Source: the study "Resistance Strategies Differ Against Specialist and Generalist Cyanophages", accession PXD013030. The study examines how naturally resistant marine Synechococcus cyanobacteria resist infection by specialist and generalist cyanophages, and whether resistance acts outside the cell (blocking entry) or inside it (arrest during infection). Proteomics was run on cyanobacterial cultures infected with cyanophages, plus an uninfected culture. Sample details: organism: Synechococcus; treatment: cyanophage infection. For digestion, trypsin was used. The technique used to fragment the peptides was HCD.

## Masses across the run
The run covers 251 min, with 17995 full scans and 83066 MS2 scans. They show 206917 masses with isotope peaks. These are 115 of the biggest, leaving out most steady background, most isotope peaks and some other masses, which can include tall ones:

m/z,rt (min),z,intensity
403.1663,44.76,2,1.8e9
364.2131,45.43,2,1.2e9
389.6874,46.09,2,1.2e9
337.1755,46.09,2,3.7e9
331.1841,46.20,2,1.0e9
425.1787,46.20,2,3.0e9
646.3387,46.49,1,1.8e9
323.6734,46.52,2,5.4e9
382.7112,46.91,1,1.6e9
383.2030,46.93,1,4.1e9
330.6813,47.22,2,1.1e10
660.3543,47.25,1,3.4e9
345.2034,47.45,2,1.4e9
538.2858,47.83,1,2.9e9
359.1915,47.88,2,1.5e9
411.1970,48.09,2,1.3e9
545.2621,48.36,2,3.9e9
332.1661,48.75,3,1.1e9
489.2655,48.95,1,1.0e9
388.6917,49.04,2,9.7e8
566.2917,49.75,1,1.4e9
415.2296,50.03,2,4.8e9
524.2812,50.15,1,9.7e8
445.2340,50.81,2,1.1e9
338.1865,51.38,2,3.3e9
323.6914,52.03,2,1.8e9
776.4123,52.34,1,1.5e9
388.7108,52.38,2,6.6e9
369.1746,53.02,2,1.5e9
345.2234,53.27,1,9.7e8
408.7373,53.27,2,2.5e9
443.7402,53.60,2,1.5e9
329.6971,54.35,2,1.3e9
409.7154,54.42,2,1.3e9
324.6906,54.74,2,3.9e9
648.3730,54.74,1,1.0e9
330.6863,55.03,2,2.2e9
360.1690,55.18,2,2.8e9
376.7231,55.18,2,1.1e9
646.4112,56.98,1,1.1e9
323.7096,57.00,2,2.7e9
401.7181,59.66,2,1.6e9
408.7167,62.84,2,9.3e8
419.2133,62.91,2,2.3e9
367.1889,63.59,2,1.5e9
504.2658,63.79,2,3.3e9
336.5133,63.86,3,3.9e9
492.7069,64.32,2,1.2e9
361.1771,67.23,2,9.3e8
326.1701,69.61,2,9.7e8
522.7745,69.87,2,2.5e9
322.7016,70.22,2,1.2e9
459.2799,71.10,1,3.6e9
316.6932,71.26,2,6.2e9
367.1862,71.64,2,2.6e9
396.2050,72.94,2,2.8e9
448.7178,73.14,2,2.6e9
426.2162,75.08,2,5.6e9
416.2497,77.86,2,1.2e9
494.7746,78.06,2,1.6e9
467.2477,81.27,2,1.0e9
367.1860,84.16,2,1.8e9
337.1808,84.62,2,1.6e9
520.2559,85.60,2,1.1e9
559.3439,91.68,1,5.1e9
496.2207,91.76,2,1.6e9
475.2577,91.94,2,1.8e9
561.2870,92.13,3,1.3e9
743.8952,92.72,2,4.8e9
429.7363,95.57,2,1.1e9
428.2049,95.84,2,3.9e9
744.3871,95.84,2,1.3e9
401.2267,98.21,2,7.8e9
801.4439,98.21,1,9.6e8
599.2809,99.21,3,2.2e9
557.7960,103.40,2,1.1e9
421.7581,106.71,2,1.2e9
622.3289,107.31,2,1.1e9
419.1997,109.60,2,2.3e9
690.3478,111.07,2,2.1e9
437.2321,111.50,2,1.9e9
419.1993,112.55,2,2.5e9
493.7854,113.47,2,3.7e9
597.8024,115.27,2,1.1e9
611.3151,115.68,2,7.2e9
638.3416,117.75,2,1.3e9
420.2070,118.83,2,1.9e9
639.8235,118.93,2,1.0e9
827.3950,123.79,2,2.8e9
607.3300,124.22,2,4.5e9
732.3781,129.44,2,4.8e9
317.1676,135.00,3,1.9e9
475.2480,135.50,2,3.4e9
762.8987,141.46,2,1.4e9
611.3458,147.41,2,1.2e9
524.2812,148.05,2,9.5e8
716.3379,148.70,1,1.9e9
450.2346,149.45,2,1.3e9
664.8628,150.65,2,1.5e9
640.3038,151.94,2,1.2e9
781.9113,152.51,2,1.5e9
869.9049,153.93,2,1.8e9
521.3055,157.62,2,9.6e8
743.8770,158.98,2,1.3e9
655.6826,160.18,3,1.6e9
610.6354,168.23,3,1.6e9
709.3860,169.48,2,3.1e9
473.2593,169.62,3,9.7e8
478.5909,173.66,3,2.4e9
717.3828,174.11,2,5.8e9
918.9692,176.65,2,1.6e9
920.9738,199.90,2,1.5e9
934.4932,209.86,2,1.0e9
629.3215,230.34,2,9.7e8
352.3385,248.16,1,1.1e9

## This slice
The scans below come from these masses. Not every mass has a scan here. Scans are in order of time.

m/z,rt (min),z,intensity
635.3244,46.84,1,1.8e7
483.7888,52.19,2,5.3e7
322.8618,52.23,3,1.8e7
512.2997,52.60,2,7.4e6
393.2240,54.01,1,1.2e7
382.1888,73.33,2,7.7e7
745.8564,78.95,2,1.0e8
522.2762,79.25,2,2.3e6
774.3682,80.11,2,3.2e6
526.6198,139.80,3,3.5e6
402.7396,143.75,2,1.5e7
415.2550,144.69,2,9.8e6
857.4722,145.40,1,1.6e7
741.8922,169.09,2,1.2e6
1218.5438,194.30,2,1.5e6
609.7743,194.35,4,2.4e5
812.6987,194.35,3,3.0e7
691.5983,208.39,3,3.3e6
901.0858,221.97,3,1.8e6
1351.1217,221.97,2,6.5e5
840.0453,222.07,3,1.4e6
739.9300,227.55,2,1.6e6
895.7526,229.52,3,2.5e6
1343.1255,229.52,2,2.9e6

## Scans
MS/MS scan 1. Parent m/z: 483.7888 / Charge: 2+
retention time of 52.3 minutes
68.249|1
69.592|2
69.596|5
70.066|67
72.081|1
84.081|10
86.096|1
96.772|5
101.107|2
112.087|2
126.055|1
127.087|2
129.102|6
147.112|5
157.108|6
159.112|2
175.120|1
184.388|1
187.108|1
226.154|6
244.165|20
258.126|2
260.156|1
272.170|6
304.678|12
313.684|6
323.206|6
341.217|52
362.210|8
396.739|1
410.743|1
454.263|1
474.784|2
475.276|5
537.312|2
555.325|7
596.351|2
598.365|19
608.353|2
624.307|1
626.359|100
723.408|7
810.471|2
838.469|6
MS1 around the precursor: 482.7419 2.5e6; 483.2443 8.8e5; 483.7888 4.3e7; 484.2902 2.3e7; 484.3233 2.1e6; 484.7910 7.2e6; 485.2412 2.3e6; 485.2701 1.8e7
Interpreted peaks: 147.112 -> y1 +K, 244.165 -> y2 +P, 341.217 -> y3 +P, 810.471 -> y8, 555.325 -> b5, 626.359 -> b6 +A, 313.684 -> b6(2+), 723.408 -> b7 +P, 362.210 -> b7(2+), 129.102 -> y1-18, 226.154 -> y2-18, 323.206 -> y3-18, 537.312 -> b5-18, 608.353 -> b6-18, 304.678 -> b6-18(2+), 598.365 -> a6, 474.784 -> parent-18(2+), 475.276 -> parent-17(2+), 70.066 -> P immonium, 84.081 -> K-17 immonium, 86.096 -> L/I immonium, 101.107 -> K immonium, 112.087 -> R-17 immonium
Proposed sequence: RPITSAPPK
Assignment confidence: 98%

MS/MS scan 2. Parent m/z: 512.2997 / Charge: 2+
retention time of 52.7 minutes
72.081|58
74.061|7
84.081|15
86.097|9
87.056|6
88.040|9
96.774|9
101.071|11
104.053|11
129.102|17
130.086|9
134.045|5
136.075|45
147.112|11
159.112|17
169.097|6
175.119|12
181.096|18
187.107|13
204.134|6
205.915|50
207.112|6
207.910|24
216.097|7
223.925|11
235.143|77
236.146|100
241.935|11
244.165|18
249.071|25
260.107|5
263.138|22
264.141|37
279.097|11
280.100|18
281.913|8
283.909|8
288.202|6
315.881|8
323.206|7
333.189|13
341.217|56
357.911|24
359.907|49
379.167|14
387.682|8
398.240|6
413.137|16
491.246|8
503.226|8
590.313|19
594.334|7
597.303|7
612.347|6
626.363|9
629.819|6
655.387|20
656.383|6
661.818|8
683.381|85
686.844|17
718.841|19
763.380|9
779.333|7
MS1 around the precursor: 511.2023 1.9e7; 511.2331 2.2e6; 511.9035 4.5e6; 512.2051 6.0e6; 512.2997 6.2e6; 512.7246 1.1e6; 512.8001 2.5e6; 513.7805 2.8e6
Interpreted peaks: 147.112 -> y1 +K, 244.165 -> y2 +P, 341.217 -> y3 +P, 612.347 -> b5, 683.381 -> b6 +A, 129.102 -> y1-18, 130.086 -> y1-17, 323.206 -> y3-18, 594.334 -> b5-18, 333.189 -> b6-18(2+), 655.387 -> a6, 74.061 -> T immonium, 84.081 -> K-17 immonium, 86.097 -> L/I immonium
Proposed sequence: (cam)-RPITSAPPK
Assignment confidence: 40%

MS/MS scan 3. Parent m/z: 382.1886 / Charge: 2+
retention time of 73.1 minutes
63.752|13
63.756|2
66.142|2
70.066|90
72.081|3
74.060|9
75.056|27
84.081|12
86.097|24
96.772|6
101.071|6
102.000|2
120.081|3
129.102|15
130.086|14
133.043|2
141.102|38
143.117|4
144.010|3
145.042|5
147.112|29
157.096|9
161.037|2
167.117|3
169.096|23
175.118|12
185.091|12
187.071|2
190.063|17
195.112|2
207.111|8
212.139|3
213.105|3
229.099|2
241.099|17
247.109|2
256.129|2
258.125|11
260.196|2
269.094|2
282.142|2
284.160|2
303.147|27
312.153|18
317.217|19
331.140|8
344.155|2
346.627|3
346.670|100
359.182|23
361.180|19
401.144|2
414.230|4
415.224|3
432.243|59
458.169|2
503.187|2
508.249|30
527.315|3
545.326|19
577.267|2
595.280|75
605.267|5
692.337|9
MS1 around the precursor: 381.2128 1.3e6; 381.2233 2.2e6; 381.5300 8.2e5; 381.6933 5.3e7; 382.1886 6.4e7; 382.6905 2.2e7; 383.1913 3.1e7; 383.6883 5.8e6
Interpreted peaks: 175.118 -> y1 +R, 361.180 -> y3 +GE, 508.249 -> y4 +F, 595.280 -> y5 +S, 692.337 -> y6 +P, 346.670 -> y6(2+), 169.096 -> b2 +AP, 256.129 -> b3 +S, 344.155 -> y3-17, 577.267 -> y5-18, 141.102 -> a2, 157.096 -> internal PS-28, 185.091 -> internal PS, 187.071 -> internal GE, 70.066 -> P immonium, 120.081 -> F immonium
Proposed sequence: APSFGER
Assignment confidence: 98%

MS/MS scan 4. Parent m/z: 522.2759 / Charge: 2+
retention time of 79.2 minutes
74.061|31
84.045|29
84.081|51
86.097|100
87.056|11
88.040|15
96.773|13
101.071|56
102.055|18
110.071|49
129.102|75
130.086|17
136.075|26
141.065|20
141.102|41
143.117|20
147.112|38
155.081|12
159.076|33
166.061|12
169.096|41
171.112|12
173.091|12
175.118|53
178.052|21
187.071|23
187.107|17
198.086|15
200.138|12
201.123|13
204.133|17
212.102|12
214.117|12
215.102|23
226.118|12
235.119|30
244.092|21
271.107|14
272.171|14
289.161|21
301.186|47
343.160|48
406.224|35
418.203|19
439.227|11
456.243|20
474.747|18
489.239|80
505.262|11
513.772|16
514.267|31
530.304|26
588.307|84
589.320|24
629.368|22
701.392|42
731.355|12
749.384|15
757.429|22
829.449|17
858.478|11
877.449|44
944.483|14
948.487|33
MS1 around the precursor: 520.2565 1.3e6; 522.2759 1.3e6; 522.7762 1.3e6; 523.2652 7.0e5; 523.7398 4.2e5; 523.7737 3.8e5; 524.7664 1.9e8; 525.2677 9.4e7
Interpreted peaks: 175.118 -> y1 +R, 588.307 -> y4 +E(cam)NI, 701.392 -> y5 +L, 944.483 -> y7 +NE, 214.117 -> b2 +VN, 343.160 -> b3 +E, 456.243 -> b4 +L, 84.045 -> E-18 immonium, 86.097 -> L/I immonium, 87.056 -> N immonium, 102.055 -> E immonium
Proposed sequence: VNELE(cam)NIR
Assignment confidence: 60%

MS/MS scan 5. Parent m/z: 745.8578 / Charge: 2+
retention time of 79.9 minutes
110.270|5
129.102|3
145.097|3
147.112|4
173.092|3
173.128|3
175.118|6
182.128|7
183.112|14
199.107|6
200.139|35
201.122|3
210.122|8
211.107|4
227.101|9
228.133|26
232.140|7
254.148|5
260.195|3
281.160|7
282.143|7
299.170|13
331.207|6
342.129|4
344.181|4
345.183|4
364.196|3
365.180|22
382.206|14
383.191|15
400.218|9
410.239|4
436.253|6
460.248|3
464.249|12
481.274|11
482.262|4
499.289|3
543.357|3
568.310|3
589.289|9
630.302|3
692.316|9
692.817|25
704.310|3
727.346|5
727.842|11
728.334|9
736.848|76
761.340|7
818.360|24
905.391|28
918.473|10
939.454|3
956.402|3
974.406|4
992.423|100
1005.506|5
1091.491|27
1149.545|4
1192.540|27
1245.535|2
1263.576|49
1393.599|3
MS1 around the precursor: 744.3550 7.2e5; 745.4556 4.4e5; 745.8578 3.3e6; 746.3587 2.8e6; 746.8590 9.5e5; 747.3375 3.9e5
Interpreted peaks: 175.118 -> y1 +R, 232.140 -> y2 +G, 331.207 -> y3 +V, 460.248 -> y4 +E, 589.289 -> y5 +E, 761.340 -> y7 +GD, 818.360 -> y8 +G, 905.391 -> y9 +S, 992.423 -> y10 +S, 1091.491 -> y11 +V, 1192.540 -> y12 +T, 1263.576 -> y13 +A, 228.133 -> b2 +QV, 299.170 -> b3 +A, 400.218 -> b4 +T, 499.289 -> b5 +V, 974.406 -> y10-18, 210.122 -> b2-18, 211.107 -> b2-17, 281.160 -> b3-18, 282.143 -> b3-17, 382.206 -> b4-18, 383.191 -> b4-17, 481.274 -> b5-18, 482.262 -> b5-17, 568.310 -> b6-18, 200.139 -> a2, 736.848 -> parent-18(2+), 145.097 -> internal AT-28, 173.092 -> internal AT, 173.128 -> internal TV-28, 183.112 -> internal TV-18, 201.122 -> internal TV
Proposed sequence: QVATVSSGGDEEVGR
Assignment confidence: 99%

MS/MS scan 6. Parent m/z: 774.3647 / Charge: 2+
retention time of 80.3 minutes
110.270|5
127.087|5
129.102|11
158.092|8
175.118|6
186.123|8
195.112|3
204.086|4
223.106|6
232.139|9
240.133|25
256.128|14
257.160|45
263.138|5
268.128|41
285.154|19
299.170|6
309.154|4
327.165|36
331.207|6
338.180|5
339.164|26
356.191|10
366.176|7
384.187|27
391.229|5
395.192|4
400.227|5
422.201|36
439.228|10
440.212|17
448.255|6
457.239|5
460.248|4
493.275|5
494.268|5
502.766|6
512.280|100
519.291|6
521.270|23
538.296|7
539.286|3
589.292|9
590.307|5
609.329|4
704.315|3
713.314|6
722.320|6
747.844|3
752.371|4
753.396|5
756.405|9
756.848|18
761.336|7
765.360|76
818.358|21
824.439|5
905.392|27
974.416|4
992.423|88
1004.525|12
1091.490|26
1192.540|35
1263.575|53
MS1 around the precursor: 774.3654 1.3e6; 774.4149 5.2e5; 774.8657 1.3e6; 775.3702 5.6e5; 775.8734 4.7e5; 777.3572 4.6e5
Interpreted peaks: none
Proposed sequence: unidentified

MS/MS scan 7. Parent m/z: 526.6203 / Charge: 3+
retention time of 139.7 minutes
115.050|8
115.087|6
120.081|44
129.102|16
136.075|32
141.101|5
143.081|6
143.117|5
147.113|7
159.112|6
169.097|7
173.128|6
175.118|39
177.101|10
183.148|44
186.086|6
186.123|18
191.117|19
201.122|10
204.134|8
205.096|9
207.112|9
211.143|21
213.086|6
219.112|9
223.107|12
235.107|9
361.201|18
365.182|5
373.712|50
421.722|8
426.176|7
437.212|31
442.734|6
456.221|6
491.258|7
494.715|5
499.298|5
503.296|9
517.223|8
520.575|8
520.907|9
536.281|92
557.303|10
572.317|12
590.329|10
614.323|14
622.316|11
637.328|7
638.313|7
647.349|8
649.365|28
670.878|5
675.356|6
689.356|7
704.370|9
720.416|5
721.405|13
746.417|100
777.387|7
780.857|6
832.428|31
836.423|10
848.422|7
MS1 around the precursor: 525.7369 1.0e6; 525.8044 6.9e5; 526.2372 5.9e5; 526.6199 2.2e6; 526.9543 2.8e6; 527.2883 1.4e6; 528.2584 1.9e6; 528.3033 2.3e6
Interpreted peaks: 175.118 -> y1 +R, 437.212 -> y3 +FD, 536.281 -> y4 +V, 649.365 -> y5 +I, 746.417 -> y6 +P, 373.712 -> y6(2+), 219.112 -> b2 +AF, 491.258 -> b4 +K(cam)S, 590.329 -> b5 +V, 647.349 -> b6 +G, 704.370 -> b7 +G, 832.428 -> b8 +Q, 572.317 -> b5-18, 191.117 -> a2, 115.050 -> internal GG, 183.148 -> internal PI-28, 186.086 -> internal GQ, 211.143 -> internal PI, 120.081 -> F immonium
Proposed sequence: AFK(cam)SVGGQPIVFDR
Assignment confidence: 60%
Could also be: (cam)-AFKSVGGQPIVFDR (prob. 10%)
These differ only in where the modification sits.

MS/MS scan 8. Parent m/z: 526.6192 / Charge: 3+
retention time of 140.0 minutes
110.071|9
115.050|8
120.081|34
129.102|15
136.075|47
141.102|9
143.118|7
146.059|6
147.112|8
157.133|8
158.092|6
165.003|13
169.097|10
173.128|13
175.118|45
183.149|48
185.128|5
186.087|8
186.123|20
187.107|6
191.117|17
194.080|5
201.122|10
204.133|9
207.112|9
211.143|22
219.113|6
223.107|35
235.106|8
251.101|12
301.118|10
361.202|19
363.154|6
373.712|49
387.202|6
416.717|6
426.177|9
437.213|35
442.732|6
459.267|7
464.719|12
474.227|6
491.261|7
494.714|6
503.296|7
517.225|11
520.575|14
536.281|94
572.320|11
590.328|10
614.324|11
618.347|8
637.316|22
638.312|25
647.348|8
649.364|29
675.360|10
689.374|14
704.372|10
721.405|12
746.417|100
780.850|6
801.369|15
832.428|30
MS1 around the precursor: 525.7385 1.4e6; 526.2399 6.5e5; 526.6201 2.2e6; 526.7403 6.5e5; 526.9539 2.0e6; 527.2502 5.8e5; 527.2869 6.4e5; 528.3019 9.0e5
Interpreted peaks: 175.118 -> y1 +R, 437.213 -> y3 +FD, 536.281 -> y4 +V, 649.364 -> y5 +I, 746.417 -> y6 +P, 373.712 -> y6(2+), 219.113 -> b2 +AF, 491.261 -> b4 +K(cam)S, 590.328 -> b5 +V, 647.348 -> b6 +G, 704.372 -> b7 +G, 832.428 -> b8 +Q, 416.717 -> b8(2+), 158.092 -> y1-17, 387.202 -> b3-17, 572.320 -> b5-18, 191.117 -> a2, 115.050 -> internal GG, 169.097 -> internal SV-18, 183.149 -> internal PI-28, 186.087 -> internal GQ, 187.107 -> internal SV, 211.143 -> internal PI, 120.081 -> F immonium
Proposed sequence: AFK(cam)SVGGQPIVFDR
Assignment confidence: 65%
Could also be: (cam)-AFKSVGGQPIVFDR (prob. 10%)
These differ only in where the modification sits.

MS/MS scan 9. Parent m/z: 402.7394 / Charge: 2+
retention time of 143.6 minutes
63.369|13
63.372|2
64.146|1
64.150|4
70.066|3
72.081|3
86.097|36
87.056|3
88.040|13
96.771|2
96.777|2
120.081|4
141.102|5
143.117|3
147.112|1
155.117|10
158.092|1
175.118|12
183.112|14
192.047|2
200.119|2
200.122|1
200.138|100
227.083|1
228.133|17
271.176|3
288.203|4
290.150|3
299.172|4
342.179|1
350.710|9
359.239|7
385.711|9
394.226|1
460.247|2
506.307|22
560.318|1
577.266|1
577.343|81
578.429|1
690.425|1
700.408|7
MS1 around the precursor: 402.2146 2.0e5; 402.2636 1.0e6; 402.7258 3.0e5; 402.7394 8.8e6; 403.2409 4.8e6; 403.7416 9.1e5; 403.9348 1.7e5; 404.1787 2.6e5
Interpreted peaks: 175.118 -> y1 +R, 288.203 -> y2 +L, 359.239 -> y3 +A, 506.307 -> y4 +F, 577.343 -> y5 +A, 690.425 -> y6 +I, 228.133 -> b2 +NI, 299.172 -> b3 +A, 158.092 -> y1-17, 560.318 -> y5-17, 87.056 -> a1, 200.138 -> a2, 271.176 -> a3, 394.226 -> parent-17(2+), 290.150 -> internal AFA, 86.097 -> L/I immonium, 120.081 -> F immonium
Proposed sequence: NIAFALR
Assignment confidence: 99%

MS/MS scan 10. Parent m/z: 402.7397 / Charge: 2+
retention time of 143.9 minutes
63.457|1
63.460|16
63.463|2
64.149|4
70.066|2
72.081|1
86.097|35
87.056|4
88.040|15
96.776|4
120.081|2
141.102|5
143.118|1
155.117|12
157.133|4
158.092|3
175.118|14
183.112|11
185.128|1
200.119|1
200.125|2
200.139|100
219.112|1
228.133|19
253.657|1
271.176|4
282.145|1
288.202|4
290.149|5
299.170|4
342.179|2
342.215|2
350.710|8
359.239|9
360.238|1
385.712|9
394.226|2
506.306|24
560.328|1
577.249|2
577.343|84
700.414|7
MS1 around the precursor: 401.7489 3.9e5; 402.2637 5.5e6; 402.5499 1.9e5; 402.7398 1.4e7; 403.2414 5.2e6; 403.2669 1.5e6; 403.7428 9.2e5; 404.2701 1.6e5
Same precursor as scan 9 and at about the same time. The peaks in common include that scan's b2, b3, y1, y2, y3, y4 and y5.
Interpreted peaks: 175.118 -> y1 +R, 288.202 -> y2 +L, 359.239 -> y3 +A, 506.306 -> y4 +F, 253.657 -> y4(2+), 577.343 -> y5 +A, 228.133 -> b2 +NI, 299.170 -> b3 +A, 158.092 -> y1-17, 342.215 -> y3-17, 282.145 -> b3-17, 87.056 -> a1, 200.139 -> a2, 271.176 -> a3, 394.226 -> parent-17(2+), 157.133 -> internal IA-28, 185.128 -> internal IA, 219.112 -> internal AF, 290.149 -> internal AFA, 86.097 -> L/I immonium, 120.081 -> F immonium
Proposed sequence: NIAFALR
Assignment confidence: 99%

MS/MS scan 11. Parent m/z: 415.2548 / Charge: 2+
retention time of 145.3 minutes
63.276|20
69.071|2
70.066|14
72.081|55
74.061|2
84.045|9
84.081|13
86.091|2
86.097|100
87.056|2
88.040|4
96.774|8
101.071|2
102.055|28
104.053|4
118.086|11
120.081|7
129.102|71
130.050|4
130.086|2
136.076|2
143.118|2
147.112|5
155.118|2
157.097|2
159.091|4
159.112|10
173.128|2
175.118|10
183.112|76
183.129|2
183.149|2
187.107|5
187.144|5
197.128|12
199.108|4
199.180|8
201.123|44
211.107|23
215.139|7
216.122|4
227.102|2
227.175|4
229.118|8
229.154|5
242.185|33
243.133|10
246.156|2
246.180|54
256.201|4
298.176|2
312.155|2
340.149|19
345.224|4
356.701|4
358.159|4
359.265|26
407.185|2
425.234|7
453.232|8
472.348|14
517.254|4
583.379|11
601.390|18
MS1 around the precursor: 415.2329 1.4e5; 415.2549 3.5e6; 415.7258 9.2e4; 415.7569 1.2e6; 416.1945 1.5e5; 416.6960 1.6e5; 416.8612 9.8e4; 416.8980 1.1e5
Interpreted peaks: 118.086 -> y1 +V, 246.180 -> y2 +K, 359.265 -> y3 +L, 472.348 -> y4 +I, 601.390 -> y5 +E, 229.118 -> b2 +EV, 358.159 -> b3 +E, 229.154 -> y2-17, 583.379 -> y5-18, 211.107 -> b2-18, 340.149 -> b3-18, 453.232 -> b4-18, 102.055 -> a1, 201.123 -> a2, 199.180 -> internal IL-28, 215.139 -> internal EI-28, 227.175 -> internal IL, 242.185 -> internal LK, 243.133 -> internal EI, 72.081 -> V immonium, 84.045 -> E-18 immonium, 84.081 -> K-17 immonium, 86.097 -> L/I immonium
Proposed sequence: EVEILKV
Assignment confidence: 85%

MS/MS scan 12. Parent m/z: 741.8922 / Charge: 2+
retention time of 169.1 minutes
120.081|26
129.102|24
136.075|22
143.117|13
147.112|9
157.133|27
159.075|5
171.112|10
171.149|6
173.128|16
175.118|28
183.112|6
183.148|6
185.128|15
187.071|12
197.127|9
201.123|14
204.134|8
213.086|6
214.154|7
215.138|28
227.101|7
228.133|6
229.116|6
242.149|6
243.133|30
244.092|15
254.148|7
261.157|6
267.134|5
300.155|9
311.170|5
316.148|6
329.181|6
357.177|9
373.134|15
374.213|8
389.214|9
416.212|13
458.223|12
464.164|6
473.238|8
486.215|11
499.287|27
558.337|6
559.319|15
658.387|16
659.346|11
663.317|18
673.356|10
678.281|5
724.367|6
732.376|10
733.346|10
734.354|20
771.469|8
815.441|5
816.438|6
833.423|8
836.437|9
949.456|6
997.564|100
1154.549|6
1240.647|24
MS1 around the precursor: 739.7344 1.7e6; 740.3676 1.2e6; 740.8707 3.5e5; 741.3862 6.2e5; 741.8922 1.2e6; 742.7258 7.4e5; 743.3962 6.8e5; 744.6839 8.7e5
Interpreted peaks: 175.118 -> y1 +R, 389.214 -> y3 +VD, 559.319 -> y5 +AV, 658.387 -> y6 +V, 771.469 -> y7 +I, 997.564 -> y9 +PE, 499.287 -> y9(2+), 1240.647 -> y12 +GGE, 243.133 -> b2 +LE, 300.155 -> b3 +G, 357.177 -> b4 +G, 486.215 -> b5 +E, 215.138 -> a2, 329.181 -> a4, 458.223 -> a5, 244.092 -> internal EGG, 373.134 -> internal EGGE
Proposed sequence: LEGGEPEIVAVVDR
Assignment confidence: 99%

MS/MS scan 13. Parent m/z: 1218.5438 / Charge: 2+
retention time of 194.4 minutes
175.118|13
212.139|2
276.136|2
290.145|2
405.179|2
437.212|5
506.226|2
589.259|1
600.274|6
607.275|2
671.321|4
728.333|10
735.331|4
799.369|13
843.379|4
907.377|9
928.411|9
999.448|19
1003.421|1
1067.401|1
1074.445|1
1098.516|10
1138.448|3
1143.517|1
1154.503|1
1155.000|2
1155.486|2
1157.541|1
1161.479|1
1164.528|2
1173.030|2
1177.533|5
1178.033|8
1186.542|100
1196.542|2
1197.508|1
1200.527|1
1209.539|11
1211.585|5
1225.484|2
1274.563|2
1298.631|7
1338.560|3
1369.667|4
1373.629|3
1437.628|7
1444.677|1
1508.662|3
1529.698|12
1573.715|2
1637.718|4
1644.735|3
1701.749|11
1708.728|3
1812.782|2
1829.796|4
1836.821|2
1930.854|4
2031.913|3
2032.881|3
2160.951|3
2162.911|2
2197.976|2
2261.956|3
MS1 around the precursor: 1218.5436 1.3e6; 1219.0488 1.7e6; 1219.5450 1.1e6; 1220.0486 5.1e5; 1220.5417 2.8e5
Interpreted peaks: 175.118 -> y1 +R, 290.145 -> y2 +D, 437.212 -> y3 +F, 600.274 -> y4 +Y, 728.333 -> y6 +GA, 799.369 -> y7 +A, 928.411 -> y8 +E, 999.448 -> y9 +A, 1098.516 -> y10 +V, 843.379 -> y16(2+), 1225.484 -> b11, 1338.560 -> b12 +L, 1437.628 -> b13 +V, 1508.662 -> b14 +A, 1637.718 -> b15 +E, 2261.956 -> b21, 1209.539 -> parent-18(2+)
Proposed sequence: KM(diox)ETTQGDC(cam)AALVAEAGAYFDR
Assignment confidence: 85%

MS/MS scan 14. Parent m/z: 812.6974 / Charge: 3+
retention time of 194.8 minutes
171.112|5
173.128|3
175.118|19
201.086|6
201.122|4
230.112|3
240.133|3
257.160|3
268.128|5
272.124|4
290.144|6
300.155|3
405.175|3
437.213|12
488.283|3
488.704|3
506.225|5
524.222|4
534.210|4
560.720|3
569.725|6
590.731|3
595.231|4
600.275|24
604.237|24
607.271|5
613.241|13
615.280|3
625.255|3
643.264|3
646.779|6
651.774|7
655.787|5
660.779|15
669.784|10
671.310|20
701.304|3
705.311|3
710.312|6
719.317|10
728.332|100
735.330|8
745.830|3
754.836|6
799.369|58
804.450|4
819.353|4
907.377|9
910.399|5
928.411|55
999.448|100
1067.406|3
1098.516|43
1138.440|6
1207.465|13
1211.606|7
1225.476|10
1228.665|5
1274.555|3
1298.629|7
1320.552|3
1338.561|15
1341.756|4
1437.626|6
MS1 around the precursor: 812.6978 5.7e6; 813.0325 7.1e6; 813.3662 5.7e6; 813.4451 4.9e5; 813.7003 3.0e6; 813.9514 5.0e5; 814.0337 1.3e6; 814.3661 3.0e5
Same neutral mass as scan 13, at another charge and at about the same time. Recurring here: that scan's y2, y3, y4, y6, y7, y8, y9 and y10.
Interpreted peaks: 175.118 -> y1 +R, 290.144 -> y2 +D, 437.213 -> y3 +F, 600.275 -> y4 +Y, 671.310 -> y5 +A, 728.332 -> y6 +G, 799.369 -> y7 +A, 928.411 -> y8 +E, 999.448 -> y9 +A, 1098.516 -> y10 +V, 1211.606 -> y11 +L, 1225.476 -> b11, 613.241 -> b11(2+), 1338.561 -> b12 +L, 669.784 -> b12(2+), 1437.626 -> b13 +V, 719.317 -> b13(2+), 754.836 -> b14(2+) +A, 819.353 -> b15(2+) +E, 910.399 -> y8-18, 1207.465 -> b11-18, 604.237 -> b11-18(2+), 1320.552 -> b12-18, 660.779 -> b12-18(2+), 745.830 -> b14-18(2+), 171.112 -> internal VA, 201.086 -> internal AE, 230.112 -> internal TQ, 272.124 -> internal AEA, 300.155 -> internal VAE
Proposed sequence: KM(diox)ETTQGDC(cam)AALVAEAGAYFDR
Assignment confidence: 80%

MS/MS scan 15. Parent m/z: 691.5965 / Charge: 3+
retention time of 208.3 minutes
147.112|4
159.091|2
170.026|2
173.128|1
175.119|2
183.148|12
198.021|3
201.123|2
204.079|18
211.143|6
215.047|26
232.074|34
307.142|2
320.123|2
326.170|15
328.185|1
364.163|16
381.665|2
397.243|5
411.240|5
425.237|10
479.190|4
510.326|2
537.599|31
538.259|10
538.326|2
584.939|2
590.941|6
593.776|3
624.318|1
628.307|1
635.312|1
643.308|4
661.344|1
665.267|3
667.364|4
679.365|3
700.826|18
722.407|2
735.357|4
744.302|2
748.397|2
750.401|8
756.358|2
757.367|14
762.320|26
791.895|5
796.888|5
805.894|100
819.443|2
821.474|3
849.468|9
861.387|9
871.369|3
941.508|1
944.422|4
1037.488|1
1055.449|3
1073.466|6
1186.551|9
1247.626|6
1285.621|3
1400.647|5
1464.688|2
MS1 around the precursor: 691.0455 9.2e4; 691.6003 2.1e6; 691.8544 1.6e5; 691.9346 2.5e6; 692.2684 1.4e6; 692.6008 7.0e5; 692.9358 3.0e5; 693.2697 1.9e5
Interpreted peaks: none
Proposed sequence: no reliable match

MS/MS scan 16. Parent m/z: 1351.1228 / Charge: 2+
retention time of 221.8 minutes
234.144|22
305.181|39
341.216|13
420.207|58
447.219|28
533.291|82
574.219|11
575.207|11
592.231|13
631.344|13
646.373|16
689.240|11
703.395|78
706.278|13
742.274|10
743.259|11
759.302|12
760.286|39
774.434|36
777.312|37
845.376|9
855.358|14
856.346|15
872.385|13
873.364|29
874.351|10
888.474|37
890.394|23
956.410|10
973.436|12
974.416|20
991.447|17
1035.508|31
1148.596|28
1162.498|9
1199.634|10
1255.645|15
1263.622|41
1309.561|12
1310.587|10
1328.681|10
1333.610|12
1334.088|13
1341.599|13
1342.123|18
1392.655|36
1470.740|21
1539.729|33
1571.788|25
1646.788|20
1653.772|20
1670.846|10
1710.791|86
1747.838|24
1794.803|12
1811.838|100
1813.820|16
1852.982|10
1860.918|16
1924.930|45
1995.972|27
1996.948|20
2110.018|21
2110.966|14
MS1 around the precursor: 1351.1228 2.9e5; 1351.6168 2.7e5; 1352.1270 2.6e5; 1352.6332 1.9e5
Interpreted peaks: 234.144 -> y2 +SK, 305.181 -> y3 +A, 420.207 -> y4 +D, 533.291 -> y5 +L, 646.373 -> y6 +I, 703.395 -> y7 +G, 774.434 -> y8 +A, 888.474 -> y9 +N, 1035.508 -> y10 +M(ox), 1148.596 -> y11 +L, 1263.622 -> y12 +D, 1392.655 -> y13 +E, 1539.729 -> y14 +F, 1653.772 -> y15 +N, 1710.791 -> y16 +G, 1811.838 -> y17 +T, 1924.930 -> y18 +L, 1995.972 -> y19 +A, 2110.018 -> y20 +N, 592.231 -> b6, 706.278 -> b7 +N, 777.312 -> b8 +A, 890.394 -> b9 +L, 991.447 -> b10 +T, 1162.498 -> b12 +GN, 1309.561 -> b13 +F, 1646.788 -> y16-64, 1747.838 -> y17-64, 1794.803 -> y17-17, 1860.918 -> y18-64, 574.219 -> b6-18, 575.207 -> b6-17, 759.302 -> b8-18, 760.286 -> b8-17, 872.385 -> b9-18, 873.364 -> b9-17, 973.436 -> b10-18, 974.416 -> b10-17, 1342.123 -> parent-18(2+)
Proposed sequence: NSGEGFNALTGNFEDLM(ox)NAGILDASK
Assignment confidence: 99%

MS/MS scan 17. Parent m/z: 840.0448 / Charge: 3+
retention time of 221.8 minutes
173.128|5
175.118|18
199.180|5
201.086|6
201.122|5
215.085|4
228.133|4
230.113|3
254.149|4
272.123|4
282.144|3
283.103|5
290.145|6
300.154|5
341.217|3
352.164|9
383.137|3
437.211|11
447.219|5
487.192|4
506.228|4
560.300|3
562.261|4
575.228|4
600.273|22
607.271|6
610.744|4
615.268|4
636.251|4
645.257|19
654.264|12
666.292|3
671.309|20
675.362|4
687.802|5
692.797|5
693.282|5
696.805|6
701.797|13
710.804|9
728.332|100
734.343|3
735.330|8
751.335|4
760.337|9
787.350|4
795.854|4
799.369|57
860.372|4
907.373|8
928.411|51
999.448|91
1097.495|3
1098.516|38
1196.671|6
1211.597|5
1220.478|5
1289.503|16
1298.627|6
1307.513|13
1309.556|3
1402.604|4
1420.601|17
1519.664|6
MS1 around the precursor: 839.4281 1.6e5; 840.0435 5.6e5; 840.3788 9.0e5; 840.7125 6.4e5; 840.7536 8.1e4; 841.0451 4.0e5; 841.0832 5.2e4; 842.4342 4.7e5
Compared with scan 13, this peptide measures about 82.04 Da heavier. Recurring here: that scan's y2, y3, y4, y6, y7, y8, y9 and y10. Moved by the same mass: scan 13's b11 to 1307.513, b12 to 1420.601, b13 to 1519.664.
Interpreted peaks: 175.118 -> y1 +R, 290.145 -> y2 +D, 437.211 -> y3 +F, 600.273 -> y4 +Y, 671.309 -> y5 +A, 728.332 -> y6 +G, 799.369 -> y7 +A, 928.411 -> y8 +E, 999.448 -> y9 +A, 1098.516 -> y10 +V, 1211.597 -> y11 +L, 1307.513 -> b11, 654.264 -> b11(2+), 1420.601 -> b12 +L, 710.804 -> b12(2+), 1519.664 -> b13 +V, 760.337 -> b13(2+), 795.854 -> b14(2+) +A, 860.372 -> b15(2+) +E, 1289.503 -> b11-18, 645.257 -> b11-18(2+), 701.797 -> b12-18(2+), 751.335 -> b13-18(2+), 787.350 -> b14-17(2+), 201.086 -> internal AE, 230.113 -> internal TQ, 272.123 -> internal AEA, 282.144 -> internal VAE-18, 300.154 -> internal VAE
Proposed sequence: K(glut)METTQGDC(cam)AALVAEAGAYFDR
Assignment confidence: 55%

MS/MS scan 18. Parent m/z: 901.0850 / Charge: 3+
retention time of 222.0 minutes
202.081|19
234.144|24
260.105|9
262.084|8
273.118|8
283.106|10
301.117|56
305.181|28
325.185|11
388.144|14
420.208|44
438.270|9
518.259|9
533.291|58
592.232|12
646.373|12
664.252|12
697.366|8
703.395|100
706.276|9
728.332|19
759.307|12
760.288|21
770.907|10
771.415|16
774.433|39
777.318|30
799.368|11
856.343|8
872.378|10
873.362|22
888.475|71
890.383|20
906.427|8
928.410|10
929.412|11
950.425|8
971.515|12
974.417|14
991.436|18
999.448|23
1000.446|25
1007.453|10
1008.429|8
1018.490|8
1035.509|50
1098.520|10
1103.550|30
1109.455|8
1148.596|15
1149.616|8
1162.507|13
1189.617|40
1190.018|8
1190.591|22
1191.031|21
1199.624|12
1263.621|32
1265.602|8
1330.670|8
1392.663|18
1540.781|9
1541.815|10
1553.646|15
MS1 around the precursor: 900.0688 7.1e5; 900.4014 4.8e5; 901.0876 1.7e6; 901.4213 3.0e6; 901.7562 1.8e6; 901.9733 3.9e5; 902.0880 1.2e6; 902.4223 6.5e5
The same neutral mass as scan 16, at another charge and at about the same time. The peaks in common include that scan's y6, y7, y8, y9, y10, y11, y12 and y13.
Interpreted peaks: 234.144 -> y2 +SK, 305.181 -> y3 +A, 420.208 -> y4 +D, 533.291 -> y5 +L, 646.373 -> y6 +I, 703.395 -> y7 +G, 774.433 -> y8 +A, 888.475 -> y9 +N, 1035.509 -> y10 +M(ox), 518.259 -> y10(2+), 1148.596 -> y11 +L, 1263.621 -> y12 +D, 1392.663 -> y13 +E, 906.427 -> y17(2+), 202.081 -> b2 +NS, 388.144 -> b4 +GE, 592.232 -> b6 +GF, 706.276 -> b7 +N, 777.318 -> b8 +A, 991.436 -> b10 +LT, 1162.507 -> b12 +GN, 1553.646 -> b15 +FED, 971.515 -> y10-64, 1018.490 -> y10-17, 1199.624 -> y12-64, 759.307 -> b8-18, 760.288 -> b8-17, 872.378 -> b9-18, 873.362 -> b9-17, 974.417 -> b10-17, 262.084 -> internal M(ox)N, 273.118 -> internal TGN
Proposed sequence: NSGEGFNALTGNFEDLM(ox)NAGILDASK
Assignment confidence: 99%

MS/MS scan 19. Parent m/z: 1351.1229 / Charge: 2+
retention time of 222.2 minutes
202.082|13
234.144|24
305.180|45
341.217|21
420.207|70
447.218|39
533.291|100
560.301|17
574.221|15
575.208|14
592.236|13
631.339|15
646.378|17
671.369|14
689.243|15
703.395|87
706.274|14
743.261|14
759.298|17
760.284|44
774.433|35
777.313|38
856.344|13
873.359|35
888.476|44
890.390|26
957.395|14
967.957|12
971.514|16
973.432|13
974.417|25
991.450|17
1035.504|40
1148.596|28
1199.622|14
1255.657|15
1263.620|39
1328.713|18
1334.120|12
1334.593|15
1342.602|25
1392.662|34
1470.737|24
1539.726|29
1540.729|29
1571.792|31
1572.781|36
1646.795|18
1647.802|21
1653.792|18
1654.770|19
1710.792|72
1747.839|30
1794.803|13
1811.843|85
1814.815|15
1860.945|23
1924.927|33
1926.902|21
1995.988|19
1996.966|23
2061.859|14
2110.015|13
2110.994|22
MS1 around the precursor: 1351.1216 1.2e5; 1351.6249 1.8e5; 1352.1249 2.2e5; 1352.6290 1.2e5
The same precursor as scan 16 and at about the same time. The peaks in common include scan 16's y11, y12, y13, y14, y16, y17, y18 and y20.
Interpreted peaks: 234.144 -> y2 +SK, 305.180 -> y3 +A, 420.207 -> y4 +D, 533.291 -> y5 +L, 646.378 -> y6 +I, 703.395 -> y7 +G, 774.433 -> y8 +A, 888.476 -> y9 +N, 1035.504 -> y10 +M(ox), 1148.596 -> y11 +L, 1263.620 -> y12 +D, 1392.662 -> y13 +E, 1539.726 -> y14 +F, 1710.792 -> y16 +GN, 1811.843 -> y17 +T, 1924.927 -> y18 +L, 2110.015 -> y20 +NA, 202.082 -> b2 +NS, 592.236 -> b6, 706.274 -> b7 +N, 777.313 -> b8 +A, 890.390 -> b9 +L, 991.450 -> b10 +T, 971.514 -> y10-64, 1199.622 -> y12-64, 1646.795 -> y16-64, 1747.839 -> y17-64, 1794.803 -> y17-17, 574.221 -> b6-18, 575.208 -> b6-17, 689.243 -> b7-17, 759.298 -> b8-18, 760.284 -> b8-17, 973.432 -> b10-18, 974.417 -> b10-17, 1342.602 -> parent-17(2+), 1540.729 -> y14+i, 1647.802 -> y16-64+i
Proposed sequence: NSGEGFNALTGNFEDLM(ox)NAGILDASK
Assignment confidence: 99%

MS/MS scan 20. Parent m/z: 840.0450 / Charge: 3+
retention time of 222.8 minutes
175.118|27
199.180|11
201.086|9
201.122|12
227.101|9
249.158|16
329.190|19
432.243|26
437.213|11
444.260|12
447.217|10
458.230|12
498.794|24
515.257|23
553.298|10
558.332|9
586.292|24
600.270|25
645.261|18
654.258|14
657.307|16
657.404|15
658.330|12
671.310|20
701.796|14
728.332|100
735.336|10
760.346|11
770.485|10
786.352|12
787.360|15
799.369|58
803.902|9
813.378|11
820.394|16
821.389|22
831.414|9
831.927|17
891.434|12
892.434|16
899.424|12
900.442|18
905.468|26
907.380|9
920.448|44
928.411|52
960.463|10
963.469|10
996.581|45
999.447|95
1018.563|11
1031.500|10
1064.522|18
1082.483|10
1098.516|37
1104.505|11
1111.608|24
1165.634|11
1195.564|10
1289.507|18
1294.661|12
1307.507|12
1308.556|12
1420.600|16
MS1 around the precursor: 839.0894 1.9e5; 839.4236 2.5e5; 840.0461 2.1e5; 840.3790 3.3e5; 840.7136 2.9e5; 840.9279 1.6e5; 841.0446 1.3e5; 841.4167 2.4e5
Interpreted peaks: 175.118 -> y1 +R, 437.213 -> y3 +FD, 600.270 -> y4 +Y, 671.310 -> y5 +A, 728.332 -> y6 +G, 799.369 -> y7 +A, 928.411 -> y8 +E, 999.447 -> y9 +A, 1098.516 -> y10 +V, 1307.507 -> b11, 654.258 -> b11(2+), 1420.600 -> b12 +L, 760.346 -> b13(2+) +V, 1289.507 -> b11-18, 645.261 -> b11-18(2+), 701.796 -> b12-18(2+), 201.086 -> internal AE
Proposed sequence: K(glut)METTQGDC(cam)AALVAEAGAYFDR
Assignment confidence: 35%

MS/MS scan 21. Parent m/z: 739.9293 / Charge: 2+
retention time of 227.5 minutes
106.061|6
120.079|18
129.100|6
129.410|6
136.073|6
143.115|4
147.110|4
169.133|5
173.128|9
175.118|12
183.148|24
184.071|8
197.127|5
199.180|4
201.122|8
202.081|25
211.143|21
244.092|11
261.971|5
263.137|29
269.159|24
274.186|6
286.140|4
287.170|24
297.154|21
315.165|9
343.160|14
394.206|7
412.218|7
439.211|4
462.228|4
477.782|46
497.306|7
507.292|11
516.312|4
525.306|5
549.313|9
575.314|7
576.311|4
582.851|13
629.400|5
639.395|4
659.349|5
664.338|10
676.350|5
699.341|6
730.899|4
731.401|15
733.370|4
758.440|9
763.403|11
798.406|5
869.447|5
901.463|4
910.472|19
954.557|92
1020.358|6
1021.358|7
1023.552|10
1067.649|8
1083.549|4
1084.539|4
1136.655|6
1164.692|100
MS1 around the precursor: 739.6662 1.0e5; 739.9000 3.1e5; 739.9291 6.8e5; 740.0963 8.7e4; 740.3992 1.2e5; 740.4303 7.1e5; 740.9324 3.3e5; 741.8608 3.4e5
Interpreted peaks: 175.118 -> y1 +R, 274.186 -> y2 +V, 516.312 -> y4 +LE, 629.400 -> y5 +I, 758.440 -> y6 +E, 954.557 -> y8 +PV, 477.782 -> y8(2+), 1067.649 -> y9 +L, 1164.692 -> y10 +P, 582.851 -> y10(2+), 639.395 -> y11(2+) +L, 202.081 -> b3 +GGS, 315.165 -> b4 +L, 412.218 -> b5 +P, 525.306 -> b6 +L, 184.071 -> b3-18, 297.154 -> b4-18, 394.206 -> b5-18, 507.292 -> b6-18, 287.170 -> a4, 497.306 -> a6, 169.133 -> internal PV-28, 173.128 -> internal SL-28, 183.148 -> internal LP-28, 197.127 -> internal PV, 201.122 -> internal SL, 211.143 -> internal LP
Proposed sequence: GGSLPLPVEILEVR
Assignment confidence: 99%

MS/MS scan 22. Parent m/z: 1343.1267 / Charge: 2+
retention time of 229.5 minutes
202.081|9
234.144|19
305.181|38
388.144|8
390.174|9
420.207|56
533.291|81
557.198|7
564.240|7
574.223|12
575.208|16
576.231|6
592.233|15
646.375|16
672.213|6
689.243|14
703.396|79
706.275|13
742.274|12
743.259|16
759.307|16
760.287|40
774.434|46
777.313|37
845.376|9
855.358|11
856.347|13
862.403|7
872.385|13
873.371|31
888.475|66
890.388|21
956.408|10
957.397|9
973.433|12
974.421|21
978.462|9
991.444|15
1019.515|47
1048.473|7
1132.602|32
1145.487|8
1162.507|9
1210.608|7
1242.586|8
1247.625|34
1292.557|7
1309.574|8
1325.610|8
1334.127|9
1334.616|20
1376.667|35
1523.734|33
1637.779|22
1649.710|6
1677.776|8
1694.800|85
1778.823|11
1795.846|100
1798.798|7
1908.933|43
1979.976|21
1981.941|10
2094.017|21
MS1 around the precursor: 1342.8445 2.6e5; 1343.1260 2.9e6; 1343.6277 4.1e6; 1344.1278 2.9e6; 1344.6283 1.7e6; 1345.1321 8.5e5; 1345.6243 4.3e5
Relative to scan 16, the neutral mass is about 15.99 Da lighter. The peaks in common include that scan's y2, y3, y4, y5, y6, y7, y8 and y9. Moved by the same mass: scan 16's y10 to 1019.515, y11 to 1132.602, y12 to 1247.625, y13 to 1376.667, y14 to 1523.734.
Interpreted peaks: 234.144 -> y2 +SK, 305.181 -> y3 +A, 420.207 -> y4 +D, 533.291 -> y5 +L, 646.375 -> y6 +I, 703.396 -> y7 +G, 774.434 -> y8 +A, 888.475 -> y9 +N, 1019.515 -> y10 +M, 1132.602 -> y11 +L, 1247.625 -> y12 +D, 1376.667 -> y13 +E, 1523.734 -> y14 +F, 1637.779 -> y15 +N, 1694.800 -> y16 +G, 1795.846 -> y17 +T, 1908.933 -> y18 +L, 1979.976 -> y19 +A, 2094.017 -> y20 +N, 1242.586 -> y24(2+), 202.081 -> b2 +NS, 388.144 -> b4 +GE, 592.233 -> b6 +GF, 706.275 -> b7 +N, 777.313 -> b8 +A, 991.444 -> b10 +LT, 1048.473 -> b11 +G, 1162.507 -> b12 +N, 1309.574 -> b13 +F, 1677.776 -> y16-17, 1778.823 -> y17-17, 574.223 -> b6-18, 575.208 -> b6-17, 689.243 -> b7-17, 759.307 -> b8-18, 760.287 -> b8-17, 872.385 -> b9-18, 873.371 -> b9-17, 973.433 -> b10-18, 974.421 -> b10-17, 1145.487 -> b12-17, 1292.557 -> b13-17, 1649.710 -> b16-17, 564.240 -> a6, 1334.127 -> parent-18(2+), 1334.616 -> parent-17(2+), 390.174 -> internal GFNA
Proposed sequence: NSGEGFNALTGNFEDLMNAGILDASK
Assignment confidence: 99%

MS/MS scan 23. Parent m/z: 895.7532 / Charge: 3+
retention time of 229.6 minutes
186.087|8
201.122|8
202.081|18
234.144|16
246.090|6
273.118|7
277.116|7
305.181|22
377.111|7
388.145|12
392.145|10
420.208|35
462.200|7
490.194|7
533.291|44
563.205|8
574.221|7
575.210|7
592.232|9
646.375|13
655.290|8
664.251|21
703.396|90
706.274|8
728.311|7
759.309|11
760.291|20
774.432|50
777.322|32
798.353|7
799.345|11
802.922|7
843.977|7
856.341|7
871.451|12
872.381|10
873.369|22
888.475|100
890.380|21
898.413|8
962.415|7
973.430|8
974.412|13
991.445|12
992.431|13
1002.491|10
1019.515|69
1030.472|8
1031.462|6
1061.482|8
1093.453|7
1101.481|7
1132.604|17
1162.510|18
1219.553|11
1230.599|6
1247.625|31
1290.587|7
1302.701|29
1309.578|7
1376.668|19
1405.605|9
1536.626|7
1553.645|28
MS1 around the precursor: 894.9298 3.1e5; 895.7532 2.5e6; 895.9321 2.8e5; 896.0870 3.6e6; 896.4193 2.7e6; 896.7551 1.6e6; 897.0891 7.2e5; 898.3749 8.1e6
The same neutral mass as scan 22, in a different charge state and at about the same time. Recurring here: that scan's y6, y7, y8, y9, y10, y11, y12 and y13.
Interpreted peaks: 234.144 -> y2 +SK, 305.181 -> y3 +A, 420.208 -> y4 +D, 533.291 -> y5 +L, 646.375 -> y6 +I, 703.396 -> y7 +G, 774.432 -> y8 +A, 888.475 -> y9 +N, 1019.515 -> y10 +M, 1132.604 -> y11 +L, 1247.625 -> y12 +D, 1376.668 -> y13 +E, 202.081 -> b2 +NS, 388.145 -> b4 +GE, 592.232 -> b6 +GF, 706.274 -> b7 +N, 991.445 -> b10 +ALT, 1162.510 -> b12 +GN, 1309.578 -> b13 +F, 1553.645 -> b15 +ED, 871.451 -> y9-17, 1002.491 -> y10-17, 1230.599 -> y12-17, 574.221 -> b6-18, 575.210 -> b6-17, 759.309 -> b8-18, 760.291 -> b8-17, 872.381 -> b9-18, 873.369 -> b9-17, 973.430 -> b10-18, 974.412 -> b10-17, 1536.626 -> b15-17, 186.087 -> internal NA, 246.090 -> internal MN, 273.118 -> internal TGN, 277.116 -> internal FE, 392.145 -> internal FED
Proposed sequence: NSGEGFNALTGNFEDLMNAGILDASK
Assignment confidence: 99%

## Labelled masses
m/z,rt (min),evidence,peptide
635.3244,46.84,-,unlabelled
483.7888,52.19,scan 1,RPITSAPPK
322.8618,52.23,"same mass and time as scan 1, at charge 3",RPITSAPPK
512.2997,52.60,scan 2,(cam)-RPITSAPPK (only a guess)
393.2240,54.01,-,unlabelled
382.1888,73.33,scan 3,APSFGER
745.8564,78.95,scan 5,QVATVSSGGDEEVGR
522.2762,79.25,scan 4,VNELE(cam)NIR (uncertain)
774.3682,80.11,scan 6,unlabelled
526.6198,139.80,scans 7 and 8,AFK(cam)SVGGQPIVFDR (uncertain)
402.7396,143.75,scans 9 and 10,NIAFALR
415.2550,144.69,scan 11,EVEILKV
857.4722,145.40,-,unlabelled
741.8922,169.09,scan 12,LEGGEPEIVAVVDR
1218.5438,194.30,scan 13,KM(diox)ETTQGDC(cam)AALVAEAGAYFDR
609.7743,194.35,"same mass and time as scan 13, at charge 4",KM(diox)ETTQGDC(cam)AALVAEAGAYFDR
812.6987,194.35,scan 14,KM(diox)ETTQGDC(cam)AALVAEAGAYFDR (uncertain)
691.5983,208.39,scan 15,unlabelled
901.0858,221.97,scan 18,NSGEGFNALTGNFEDLM(ox)NAGILDASK
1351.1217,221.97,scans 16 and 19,NSGEGFNALTGNFEDLM(ox)NAGILDASK
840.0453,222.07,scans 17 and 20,K(glut)METTQGDC(cam)AALVAEAGAYFDR (uncertain)
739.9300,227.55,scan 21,GGSLPLPVEILEVR
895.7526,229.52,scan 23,NSGEGFNALTGNFEDLMNAGILDASK
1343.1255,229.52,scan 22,NSGEGFNALTGNFEDLMNAGILDASK